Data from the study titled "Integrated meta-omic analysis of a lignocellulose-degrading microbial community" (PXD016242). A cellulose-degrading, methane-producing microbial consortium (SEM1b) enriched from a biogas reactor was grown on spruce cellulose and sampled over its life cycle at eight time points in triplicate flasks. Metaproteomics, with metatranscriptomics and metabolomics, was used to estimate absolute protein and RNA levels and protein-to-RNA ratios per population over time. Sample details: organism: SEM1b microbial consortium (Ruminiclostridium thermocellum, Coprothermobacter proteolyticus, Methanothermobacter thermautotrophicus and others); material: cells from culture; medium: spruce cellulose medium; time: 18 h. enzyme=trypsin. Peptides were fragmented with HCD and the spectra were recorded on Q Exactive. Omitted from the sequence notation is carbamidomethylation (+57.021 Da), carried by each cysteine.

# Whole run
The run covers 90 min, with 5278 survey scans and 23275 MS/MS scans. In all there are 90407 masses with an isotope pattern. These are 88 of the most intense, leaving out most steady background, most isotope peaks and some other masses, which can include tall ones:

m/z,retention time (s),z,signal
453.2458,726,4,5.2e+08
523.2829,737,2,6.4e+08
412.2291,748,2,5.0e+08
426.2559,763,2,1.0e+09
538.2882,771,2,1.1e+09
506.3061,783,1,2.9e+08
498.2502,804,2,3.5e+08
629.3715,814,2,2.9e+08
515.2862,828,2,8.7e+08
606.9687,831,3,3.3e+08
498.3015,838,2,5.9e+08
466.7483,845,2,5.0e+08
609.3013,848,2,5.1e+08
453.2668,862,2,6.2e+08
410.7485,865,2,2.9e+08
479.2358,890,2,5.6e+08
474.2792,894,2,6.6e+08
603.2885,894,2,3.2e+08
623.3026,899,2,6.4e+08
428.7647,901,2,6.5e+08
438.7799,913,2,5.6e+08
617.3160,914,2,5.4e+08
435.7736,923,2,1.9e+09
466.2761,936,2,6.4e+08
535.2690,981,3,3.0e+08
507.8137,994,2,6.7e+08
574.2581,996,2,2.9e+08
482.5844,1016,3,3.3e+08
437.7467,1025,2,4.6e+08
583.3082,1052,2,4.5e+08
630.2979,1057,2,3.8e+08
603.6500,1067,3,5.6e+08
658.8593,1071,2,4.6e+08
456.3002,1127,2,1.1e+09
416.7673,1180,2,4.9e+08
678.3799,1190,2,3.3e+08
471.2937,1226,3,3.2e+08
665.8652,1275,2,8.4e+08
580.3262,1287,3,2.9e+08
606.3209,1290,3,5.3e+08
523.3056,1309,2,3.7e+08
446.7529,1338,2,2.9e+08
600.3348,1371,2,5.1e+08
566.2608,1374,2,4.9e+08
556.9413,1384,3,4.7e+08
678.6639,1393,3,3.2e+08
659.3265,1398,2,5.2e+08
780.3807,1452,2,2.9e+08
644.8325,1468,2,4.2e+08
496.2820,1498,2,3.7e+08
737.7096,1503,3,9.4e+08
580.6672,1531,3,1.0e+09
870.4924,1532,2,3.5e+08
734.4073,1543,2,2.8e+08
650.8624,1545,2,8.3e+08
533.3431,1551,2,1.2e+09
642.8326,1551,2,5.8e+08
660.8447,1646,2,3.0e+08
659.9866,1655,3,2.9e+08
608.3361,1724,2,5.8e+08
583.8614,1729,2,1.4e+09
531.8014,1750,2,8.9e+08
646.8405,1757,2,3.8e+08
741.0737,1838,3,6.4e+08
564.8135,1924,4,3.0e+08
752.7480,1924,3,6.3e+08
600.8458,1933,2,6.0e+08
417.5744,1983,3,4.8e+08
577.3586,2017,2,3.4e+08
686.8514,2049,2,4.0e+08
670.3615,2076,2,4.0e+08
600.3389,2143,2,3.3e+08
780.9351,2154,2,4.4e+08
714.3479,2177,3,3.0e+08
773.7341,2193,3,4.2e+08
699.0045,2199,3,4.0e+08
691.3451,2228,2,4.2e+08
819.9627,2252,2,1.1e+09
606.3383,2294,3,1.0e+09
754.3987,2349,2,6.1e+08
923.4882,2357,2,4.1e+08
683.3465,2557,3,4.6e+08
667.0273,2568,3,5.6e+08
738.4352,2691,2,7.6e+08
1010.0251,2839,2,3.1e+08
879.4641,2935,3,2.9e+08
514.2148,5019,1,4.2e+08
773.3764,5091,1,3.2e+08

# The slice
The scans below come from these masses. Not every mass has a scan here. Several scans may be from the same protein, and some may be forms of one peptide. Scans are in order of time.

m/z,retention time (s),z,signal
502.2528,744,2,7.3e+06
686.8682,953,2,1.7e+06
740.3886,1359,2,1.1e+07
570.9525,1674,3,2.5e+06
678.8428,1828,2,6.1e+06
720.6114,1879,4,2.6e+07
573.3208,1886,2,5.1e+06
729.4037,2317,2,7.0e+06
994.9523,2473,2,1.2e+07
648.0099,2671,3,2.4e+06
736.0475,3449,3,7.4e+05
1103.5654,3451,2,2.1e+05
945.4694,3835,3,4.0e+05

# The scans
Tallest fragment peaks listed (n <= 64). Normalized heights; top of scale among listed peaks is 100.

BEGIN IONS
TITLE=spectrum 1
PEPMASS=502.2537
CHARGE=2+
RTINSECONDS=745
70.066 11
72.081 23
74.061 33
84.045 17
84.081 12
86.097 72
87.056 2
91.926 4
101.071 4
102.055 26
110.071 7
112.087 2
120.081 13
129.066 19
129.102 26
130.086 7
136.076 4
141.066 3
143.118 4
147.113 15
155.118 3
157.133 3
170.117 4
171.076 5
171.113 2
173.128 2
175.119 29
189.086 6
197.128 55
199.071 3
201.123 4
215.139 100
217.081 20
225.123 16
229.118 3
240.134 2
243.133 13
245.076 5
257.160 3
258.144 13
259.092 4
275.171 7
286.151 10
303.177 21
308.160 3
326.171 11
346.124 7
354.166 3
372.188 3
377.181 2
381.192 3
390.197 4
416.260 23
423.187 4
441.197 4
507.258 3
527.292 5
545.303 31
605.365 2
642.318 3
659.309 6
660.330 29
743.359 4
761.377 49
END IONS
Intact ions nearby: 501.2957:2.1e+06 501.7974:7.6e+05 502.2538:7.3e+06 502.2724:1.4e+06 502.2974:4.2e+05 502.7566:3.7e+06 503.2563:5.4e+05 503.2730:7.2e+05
Labelled peaks:
mz,ion
175.119,y1
303.177,y2
416.260,y3
545.303,y4
660.330,y5
761.377,y6
381.192,y6²⁺
243.133,b2
286.151,y2-NH3
527.292,y4-H2O
642.318,y5-H2O
743.359,y6-H2O
372.188,y6-H2O²⁺
225.123,b2-H2O
326.171,b3-H2O
441.197,b4-H2O
102.055,a1
215.139,a2
189.086,internal TD-CO
199.071,internal TD-H2O
217.081,internal TD
245.076,internal DE
346.124,internal TDE
74.061,imm. T
84.045,imm. E-H2O
86.097,imm. L/I
101.071,imm. Q
112.087,imm. R-NH3
Shortlist:
1. EITDEIQR | high
From: Dihydropteroate synthase (Cthe_2581, A3DIK2, Acetivibrio thermocellus)

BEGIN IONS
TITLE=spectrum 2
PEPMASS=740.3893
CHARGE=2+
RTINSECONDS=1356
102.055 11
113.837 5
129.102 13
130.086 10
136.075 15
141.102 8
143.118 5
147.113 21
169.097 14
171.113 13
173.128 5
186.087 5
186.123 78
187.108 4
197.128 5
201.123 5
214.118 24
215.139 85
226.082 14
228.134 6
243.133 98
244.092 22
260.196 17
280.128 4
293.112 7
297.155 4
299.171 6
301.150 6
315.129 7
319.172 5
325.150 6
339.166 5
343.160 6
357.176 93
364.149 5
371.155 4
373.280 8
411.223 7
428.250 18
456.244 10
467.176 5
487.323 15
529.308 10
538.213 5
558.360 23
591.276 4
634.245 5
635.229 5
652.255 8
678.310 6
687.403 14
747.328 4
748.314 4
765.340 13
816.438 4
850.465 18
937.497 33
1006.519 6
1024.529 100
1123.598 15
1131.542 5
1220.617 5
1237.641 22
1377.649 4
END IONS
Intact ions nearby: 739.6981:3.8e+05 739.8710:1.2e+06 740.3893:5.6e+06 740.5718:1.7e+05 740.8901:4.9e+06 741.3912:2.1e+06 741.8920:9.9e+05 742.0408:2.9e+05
Labelled peaks:
mz,ion
147.113,y1
260.196,y2
373.280,y3
487.323,y4
558.360,y5
687.403,y6
850.465,y7
937.497,y8
1024.529,y9
1123.598,y10
1237.641,y11
243.133,b2
357.176,b3
456.244,b4
129.102,y1-H2O
130.086,y1-NH3
1006.519,y9-H2O
1220.617,y11-NH3
339.166,b3-H2O
215.139,a2
428.250,a4
169.097,internal VS-H2O
186.087,internal AN
186.123,internal NV-CO
187.108,internal VS
214.118,internal NV
226.082,internal EN-H2O
228.134,internal NI
244.092,internal EN
293.112,internal YE
299.171,internal ANI
301.150,internal NVS
315.129,internal EAN
325.150,internal ENV-H2O
343.160,internal ENV
364.149,internal YEA
467.176,internal SSYE
102.055,imm. E
136.075,imm. Y
Shortlist:
1. LENVSSYEANILK | high
From: Dihydropteroate synthase (Cthe_2581, A3DIK2, Acetivibrio thermocellus)

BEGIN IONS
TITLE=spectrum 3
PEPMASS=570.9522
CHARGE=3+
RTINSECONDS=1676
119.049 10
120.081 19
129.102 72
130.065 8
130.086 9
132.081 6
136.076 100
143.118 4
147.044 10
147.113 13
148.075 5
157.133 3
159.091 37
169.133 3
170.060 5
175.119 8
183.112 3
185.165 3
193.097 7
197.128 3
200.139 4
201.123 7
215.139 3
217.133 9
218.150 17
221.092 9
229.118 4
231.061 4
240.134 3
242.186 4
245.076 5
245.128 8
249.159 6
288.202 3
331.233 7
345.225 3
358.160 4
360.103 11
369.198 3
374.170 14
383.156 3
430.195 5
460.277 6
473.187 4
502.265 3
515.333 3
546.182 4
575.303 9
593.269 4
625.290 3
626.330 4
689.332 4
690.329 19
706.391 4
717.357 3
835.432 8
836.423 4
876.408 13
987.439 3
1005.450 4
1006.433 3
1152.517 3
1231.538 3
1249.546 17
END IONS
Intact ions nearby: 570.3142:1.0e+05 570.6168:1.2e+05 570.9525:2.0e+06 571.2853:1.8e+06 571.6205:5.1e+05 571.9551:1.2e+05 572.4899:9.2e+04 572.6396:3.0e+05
Labelled peaks:
mz,ion
147.113,y1
218.150,y2
331.233,y3
460.277,y4
575.303,y5
690.329,y6
876.408,y7
1005.450,y8
1152.517,y9
625.290,y10²⁺
689.332,y11²⁺
221.092,b2
706.391,b6
835.432,b7
129.102,y1-H2O
130.086,y1-NH3
200.139,y2-H2O
201.123,y2-NH3
430.195,y7-NH3²⁺
987.439,y8-H2O
193.097,a2
217.133,internal PF-CO
231.061,internal DD
242.186,internal LK
245.076,internal DE
245.128,internal PF
358.160,internal DEI
360.103,internal DDE
374.170,internal PFE
473.187,internal DDEI
502.265,internal KPFE
546.182,internal EWDD
120.081,imm. F
136.076,imm. Y
159.091,imm. W
Shortlist:
1. YGLKPFEWDDEIAK | high
From: Copper amine oxidase-like domain-containing protein (Cthe_0779, A3DDI5, Acetivibrio thermocellus)

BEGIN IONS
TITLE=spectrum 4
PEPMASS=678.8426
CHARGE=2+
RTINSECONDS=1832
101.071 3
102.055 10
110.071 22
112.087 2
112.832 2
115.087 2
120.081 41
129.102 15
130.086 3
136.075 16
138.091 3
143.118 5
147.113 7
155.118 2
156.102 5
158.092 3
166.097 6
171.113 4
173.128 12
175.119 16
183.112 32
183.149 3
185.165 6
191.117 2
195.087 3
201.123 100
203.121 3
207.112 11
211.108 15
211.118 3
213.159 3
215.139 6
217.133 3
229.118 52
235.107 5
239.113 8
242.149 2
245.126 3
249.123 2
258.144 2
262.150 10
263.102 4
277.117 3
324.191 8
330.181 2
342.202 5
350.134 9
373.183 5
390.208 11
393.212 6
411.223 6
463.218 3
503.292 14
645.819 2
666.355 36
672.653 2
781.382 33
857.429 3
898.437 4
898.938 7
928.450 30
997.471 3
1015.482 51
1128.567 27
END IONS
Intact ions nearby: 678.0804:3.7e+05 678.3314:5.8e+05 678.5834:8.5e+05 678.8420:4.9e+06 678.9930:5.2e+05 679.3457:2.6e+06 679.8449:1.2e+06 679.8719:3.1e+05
Labelled peaks:
mz,ion
175.119,y1
262.150,y2
390.208,y3
503.292,y4
666.355,y5
781.382,y6
928.450,y7
1015.482,y8
1128.567,y9
229.118,b2
342.202,b3
158.092,y1-NH3
245.126,y2-NH3
373.183,y3-NH3
997.471,y8-H2O
211.108,b2-H2O
324.191,b3-H2O
411.223,b4-H2O
102.055,a1
201.123,a2
185.165,internal VL-CO
207.112,internal SF-CO
213.159,internal VL
235.107,internal SF
242.149,internal LQ
263.102,internal FD
350.134,internal SFD
463.218,internal LSFD
101.071,imm. Q
112.087,imm. R-NH3
120.081,imm. F
136.075,imm. Y
Shortlist:
1. EVLSFDYLQSR | high
From: Tyrosine phenol-lyase (Beta-tyrosinase) (COPRO5265_1547, B5Y6C5, Coprothermobacter proteolyticus)

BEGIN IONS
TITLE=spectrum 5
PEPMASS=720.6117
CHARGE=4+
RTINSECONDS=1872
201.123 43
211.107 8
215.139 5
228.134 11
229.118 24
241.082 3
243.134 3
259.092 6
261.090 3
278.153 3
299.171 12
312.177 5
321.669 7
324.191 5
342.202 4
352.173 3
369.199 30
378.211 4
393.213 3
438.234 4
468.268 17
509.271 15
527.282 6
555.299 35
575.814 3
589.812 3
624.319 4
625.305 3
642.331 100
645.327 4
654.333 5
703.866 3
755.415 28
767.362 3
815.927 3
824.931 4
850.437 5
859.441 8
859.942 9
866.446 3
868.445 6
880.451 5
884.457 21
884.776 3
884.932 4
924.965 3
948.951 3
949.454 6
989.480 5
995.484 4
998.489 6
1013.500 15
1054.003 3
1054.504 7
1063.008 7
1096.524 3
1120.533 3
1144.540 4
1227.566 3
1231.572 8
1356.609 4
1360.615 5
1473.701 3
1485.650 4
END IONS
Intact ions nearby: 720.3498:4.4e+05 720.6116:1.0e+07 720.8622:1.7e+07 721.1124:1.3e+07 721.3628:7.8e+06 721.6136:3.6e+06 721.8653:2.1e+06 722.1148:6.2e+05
Labelled peaks: no ion series assigned
Shortlist: no confident match

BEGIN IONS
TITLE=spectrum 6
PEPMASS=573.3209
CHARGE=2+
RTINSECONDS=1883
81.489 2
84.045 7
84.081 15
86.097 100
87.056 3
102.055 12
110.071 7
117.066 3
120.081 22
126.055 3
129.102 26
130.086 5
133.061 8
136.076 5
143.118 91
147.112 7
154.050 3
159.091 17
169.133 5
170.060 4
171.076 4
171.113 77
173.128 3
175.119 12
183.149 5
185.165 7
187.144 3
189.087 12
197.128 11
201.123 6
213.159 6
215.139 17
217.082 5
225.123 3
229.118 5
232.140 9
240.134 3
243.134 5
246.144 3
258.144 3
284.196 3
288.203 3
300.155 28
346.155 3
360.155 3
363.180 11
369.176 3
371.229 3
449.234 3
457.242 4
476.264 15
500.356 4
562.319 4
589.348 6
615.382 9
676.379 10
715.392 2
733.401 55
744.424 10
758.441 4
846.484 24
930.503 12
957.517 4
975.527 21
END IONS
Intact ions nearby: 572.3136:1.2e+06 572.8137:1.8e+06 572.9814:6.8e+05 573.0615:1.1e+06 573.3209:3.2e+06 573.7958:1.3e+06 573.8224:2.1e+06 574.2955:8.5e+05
Labelled peaks:
mz,ion
175.119,y1
232.140,y2
363.180,y3
476.264,y4
589.348,y5
676.379,y6
733.401,y7
846.484,y8
975.527,y9
171.113,b2
300.155,b3
346.155,y3-NH3
715.392,y7-H2O
957.517,y9-H2O
143.118,a2
173.128,internal SL-CO
201.123,internal SL
215.139,internal EI-CO
225.123,internal EI-H2O
229.118,internal VE
240.134,internal IGS-H2O
243.134,internal EI
258.144,internal IGS
371.229,internal IGSL
84.045,imm. E-H2O
86.097,imm. L/I
102.055,imm. E
Shortlist:
1. AVEIGSLLMGR | high
From: Tyrosine phenol-lyase (Beta-tyrosinase) (COPRO5265_1547, B5Y6C5, Coprothermobacter proteolyticus)

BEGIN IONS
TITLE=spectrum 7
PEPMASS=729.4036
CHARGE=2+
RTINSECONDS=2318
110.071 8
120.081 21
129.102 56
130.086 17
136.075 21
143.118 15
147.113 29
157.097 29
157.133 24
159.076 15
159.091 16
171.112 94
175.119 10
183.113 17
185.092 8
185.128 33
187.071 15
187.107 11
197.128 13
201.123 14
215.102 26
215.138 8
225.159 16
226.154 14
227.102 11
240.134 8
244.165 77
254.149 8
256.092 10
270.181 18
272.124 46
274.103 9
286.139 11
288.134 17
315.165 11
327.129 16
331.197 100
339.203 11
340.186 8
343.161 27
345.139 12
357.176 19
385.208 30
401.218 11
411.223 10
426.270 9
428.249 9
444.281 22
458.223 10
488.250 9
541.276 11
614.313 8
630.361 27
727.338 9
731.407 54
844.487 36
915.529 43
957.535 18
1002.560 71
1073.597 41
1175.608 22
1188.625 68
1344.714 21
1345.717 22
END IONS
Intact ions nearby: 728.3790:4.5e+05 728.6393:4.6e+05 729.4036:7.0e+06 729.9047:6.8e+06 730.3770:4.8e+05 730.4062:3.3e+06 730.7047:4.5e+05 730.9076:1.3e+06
Labelled peaks:
mz,ion
147.113,y1
244.165,y2
331.197,y3
444.281,y4
630.361,y5
731.407,y6
844.487,y7
915.529,y8
1002.560,y9
1073.597,y10
1188.625,y11
1344.714,y13
171.112,b2
270.181,b3
385.208,b4
614.313,b7
129.102,y1-H2O
130.086,y1-NH3
226.154,y2-H2O
426.270,y4-H2O
143.118,a2
157.097,internal GV
157.133,internal AI-CO
159.076,internal AS
183.113,internal LS-H2O
185.092,internal SP
185.128,internal AI
187.071,internal DA
187.107,internal VD-CO
197.128,internal IT-H2O
201.123,internal LS
215.102,internal VD
215.138,internal IT
256.092,internal DAS-H2O
272.124,internal GVD
274.103,internal DAS
286.139,internal VDA
288.134,internal TW
343.161,internal GVDA
345.139,internal DASA
401.218,internal ITW
488.250,internal TWLS
159.091,imm. W
1345.717,y13 13C
Shortlist:
1. IGVDASAITWLSPK | high
From: Dihydropteroate synthase (Cthe_2581, A3DIK2, Acetivibrio thermocellus)

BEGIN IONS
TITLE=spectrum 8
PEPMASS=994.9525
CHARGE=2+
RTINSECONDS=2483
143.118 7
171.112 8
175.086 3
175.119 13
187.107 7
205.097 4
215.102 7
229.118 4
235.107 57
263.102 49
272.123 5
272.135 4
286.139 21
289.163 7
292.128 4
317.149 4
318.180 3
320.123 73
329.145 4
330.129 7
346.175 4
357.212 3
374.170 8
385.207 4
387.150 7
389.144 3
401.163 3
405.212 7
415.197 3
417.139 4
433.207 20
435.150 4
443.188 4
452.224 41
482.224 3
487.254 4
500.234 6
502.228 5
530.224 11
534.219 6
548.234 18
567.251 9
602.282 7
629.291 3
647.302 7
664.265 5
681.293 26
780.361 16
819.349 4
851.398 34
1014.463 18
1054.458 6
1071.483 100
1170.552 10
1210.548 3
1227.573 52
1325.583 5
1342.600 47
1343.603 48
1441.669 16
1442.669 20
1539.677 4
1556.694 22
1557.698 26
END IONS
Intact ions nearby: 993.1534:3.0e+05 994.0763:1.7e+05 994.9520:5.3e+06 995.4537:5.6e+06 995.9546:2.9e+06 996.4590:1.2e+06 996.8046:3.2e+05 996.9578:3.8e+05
Labelled peaks:
mz,ion
175.119,y1
289.163,y2
1441.669,y11
1556.694,y12
320.123,b3
433.207,b4
548.234,b5
272.135,y2-NH3
1539.677,y12-NH3
415.197,b4-H2O
530.224,b5-H2O
292.128,a3
405.212,a4
1442.669,y11 13C
1557.698,y12 13C
Shortlist:
1. M[Oxidation]ATIDFSKYYDVLDNR with a sodium ion in place of a proton (+21.982 Da); the site is not settled | very low
From: Type 3 secretion system ATPase (Cthe_0468, A3DCM7, Acetivibrio thermocellus), if the peptide is right

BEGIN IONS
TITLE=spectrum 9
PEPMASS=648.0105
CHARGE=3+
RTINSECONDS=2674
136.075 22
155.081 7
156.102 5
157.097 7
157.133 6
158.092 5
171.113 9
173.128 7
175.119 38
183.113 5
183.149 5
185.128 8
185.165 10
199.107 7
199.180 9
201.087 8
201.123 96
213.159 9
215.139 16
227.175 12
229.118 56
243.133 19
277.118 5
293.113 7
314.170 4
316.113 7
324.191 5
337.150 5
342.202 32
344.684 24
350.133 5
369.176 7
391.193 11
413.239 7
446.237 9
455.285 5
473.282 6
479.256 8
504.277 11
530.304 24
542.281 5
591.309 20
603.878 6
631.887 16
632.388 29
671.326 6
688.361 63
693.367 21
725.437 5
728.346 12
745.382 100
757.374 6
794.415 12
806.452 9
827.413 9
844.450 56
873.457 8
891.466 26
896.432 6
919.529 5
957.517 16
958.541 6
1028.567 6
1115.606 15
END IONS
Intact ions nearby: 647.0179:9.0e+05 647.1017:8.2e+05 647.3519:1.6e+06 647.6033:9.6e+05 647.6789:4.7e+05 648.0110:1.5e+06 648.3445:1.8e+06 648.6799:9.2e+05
Labelled peaks:
mz,ion
175.119,y1
473.282,y5
530.304,y6
693.367,y7
794.415,y8
891.466,y9
446.237,y9²⁺
243.133,b2
342.202,b3
455.285,b4
158.092,y1-NH3
873.457,y9-H2O
324.191,b3-H2O
215.139,a2
350.133,internal YEG
136.075,imm. Y
Shortlist:
1. ELVIVYEGFPTYGGLAGR selected as M+1 | high
From: Tyrosine phenol-lyase (Beta-tyrosinase) (COPRO5265_1547, B5Y6C5, Coprothermobacter proteolyticus)

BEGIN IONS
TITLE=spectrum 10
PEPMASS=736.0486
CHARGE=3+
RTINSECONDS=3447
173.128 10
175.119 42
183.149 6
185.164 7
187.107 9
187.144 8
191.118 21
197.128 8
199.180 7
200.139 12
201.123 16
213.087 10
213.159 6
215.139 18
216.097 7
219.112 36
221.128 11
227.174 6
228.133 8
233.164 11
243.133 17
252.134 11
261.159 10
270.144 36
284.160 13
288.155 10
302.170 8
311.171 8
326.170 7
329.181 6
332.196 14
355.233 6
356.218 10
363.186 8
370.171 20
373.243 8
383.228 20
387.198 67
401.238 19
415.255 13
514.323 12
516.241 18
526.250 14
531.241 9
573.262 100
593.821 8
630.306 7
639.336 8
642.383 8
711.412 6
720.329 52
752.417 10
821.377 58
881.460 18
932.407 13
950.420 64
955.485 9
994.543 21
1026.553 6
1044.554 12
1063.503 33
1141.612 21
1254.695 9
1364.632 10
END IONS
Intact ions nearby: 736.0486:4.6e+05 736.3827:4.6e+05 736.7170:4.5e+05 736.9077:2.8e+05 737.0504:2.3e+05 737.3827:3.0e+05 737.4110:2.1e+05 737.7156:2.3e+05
Labelled peaks:
mz,ion
175.119,y1
387.198,y3
516.241,y4
573.262,y5
720.329,y6
821.377,y7
950.420,y8
1063.503,y9
1364.632,y12
187.107,b2
288.155,b3
401.238,b4
514.323,b5
642.383,b7
1044.554,b11
370.171,y3-NH3
932.407,y8-H2O
270.144,b3-H2O
383.228,b4-H2O
1026.553,b11-H2O
373.243,a4
173.128,internal SL-CO
185.164,internal VI-CO
187.144,internal TL-CO
197.128,internal TL-H2O
199.180,internal LI-CO
201.123,internal SL
213.087,internal PD
213.159,internal VI
215.139,internal TL
216.097,internal GAS
227.174,internal LI
243.133,internal IE
284.160,internal STL-H2O
302.170,internal STL
329.181,internal IGAS
355.233,internal LIGA
415.255,internal STLI
Shortlist:
1. VSTLIGASLSDVIETFGEPDR | high
From: Copper amine oxidase-like domain-containing protein (Cthe_0779, A3DDI5, Acetivibrio thermocellus)

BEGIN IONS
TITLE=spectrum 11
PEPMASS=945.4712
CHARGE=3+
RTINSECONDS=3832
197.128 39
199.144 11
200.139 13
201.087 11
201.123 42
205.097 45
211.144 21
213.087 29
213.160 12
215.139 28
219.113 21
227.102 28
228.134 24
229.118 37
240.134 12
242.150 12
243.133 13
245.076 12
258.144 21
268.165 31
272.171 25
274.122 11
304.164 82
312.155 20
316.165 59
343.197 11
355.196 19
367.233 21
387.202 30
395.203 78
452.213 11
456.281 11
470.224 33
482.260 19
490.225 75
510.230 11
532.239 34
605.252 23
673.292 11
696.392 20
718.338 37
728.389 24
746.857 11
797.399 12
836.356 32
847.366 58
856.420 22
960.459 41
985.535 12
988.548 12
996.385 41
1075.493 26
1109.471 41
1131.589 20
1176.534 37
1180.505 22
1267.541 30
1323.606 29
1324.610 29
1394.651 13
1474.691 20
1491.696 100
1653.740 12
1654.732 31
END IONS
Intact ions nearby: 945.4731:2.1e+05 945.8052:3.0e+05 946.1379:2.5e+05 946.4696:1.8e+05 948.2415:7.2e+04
Labelled peaks:
mz,ion
490.225,y4
605.252,y5
718.338,y6
847.366,y7
960.459,y8
1075.493,y9
1176.534,y10
1323.606,y11
1394.651,y12
1491.696,y13
205.097,b2
304.164,b3
1474.691,y13-NH3
240.134,internal SGI-H2O
258.144,internal SGI
268.165,internal VAP
316.165,internal PAF
355.196,internal VAPS
470.224,internal PSGID
532.239,internal PAFTD
1324.610,y11 13C
Shortlist:
1. GFVAPSGIDLICIPAFTDIEIDGEER | fairly high
From: Stage V sporulation protein S (SAMN05660923_01554, A0A1H2Y851, Tepidimicrobium xylanilyticum)

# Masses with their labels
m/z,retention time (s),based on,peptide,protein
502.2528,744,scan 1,EITDEIQR,Dihydropteroate synthase (A3DIK2)
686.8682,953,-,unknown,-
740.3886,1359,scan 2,LENVSSYEANILK,Dihydropteroate synthase (A3DIK2)
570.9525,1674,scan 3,YGLKPFEWDDEIAK,Copper amine oxidase-like domain-containing protein (A3DDI5)
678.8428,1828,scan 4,EVLSFDYLQSR,Tyrosine phenol-lyase (Beta-tyrosinase) (B5Y6C5)
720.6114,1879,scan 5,unknown,-
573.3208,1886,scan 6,AVEIGSLLMGR,Tyrosine phenol-lyase (Beta-tyrosinase) (B5Y6C5)
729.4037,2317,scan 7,IGVDASAITWLSPK,Dihydropteroate synthase (A3DIK2)
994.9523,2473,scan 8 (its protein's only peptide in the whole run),"M[Oxidation]ATIDFSKYYDVLDNR, carrying a sodium ion in place of a proton (+21.982 Da) at an undetermined site (only a guess)","Type 3 secretion system ATPase (A3DCM7), if the peptide is right (rests on one peptide)"
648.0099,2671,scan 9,ELVIVYEGFPTYGGLAGR selected as M+1,Tyrosine phenol-lyase (Beta-tyrosinase) (B5Y6C5)
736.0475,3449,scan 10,VSTLIGASLSDVIETFGEPDR,Copper amine oxidase-like domain-containing protein (A3DDI5)
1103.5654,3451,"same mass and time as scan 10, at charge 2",VSTLIGASLSDVIETFGEPDR,Copper amine oxidase-like domain-containing protein (A3DDI5)
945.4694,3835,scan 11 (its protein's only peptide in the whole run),GFVAPSGIDLICIPAFTDIEIDGEER,Stage V sporulation protein S (A0A1H2Y851) (rests on one peptide)

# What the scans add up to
- Scans 1, 2 and 7: 3 peptides of Dihydropteroate synthase (Cthe_2581, A3DIK2, Acetivibrio thermocellus). These scans cover residues 22-35, 43-55 and 106-113 of its 393 residues.
- Scans 3 and 10: 2 peptides of Copper amine oxidase-like domain-containing protein (Cthe_0779, A3DDI5, Acetivibrio thermocellus). These scans cover residues 166-186 and 334-347 of its 450 residues.
- Scans 4, 6 and 9: 3 peptides of Tyrosine phenol-lyase (Beta-tyrosinase) (COPRO5265_1547, B5Y6C5, Coprothermobacter proteolyticus). These scans cover residues 280-297, 308-318 and 378-388 of its 448 residues.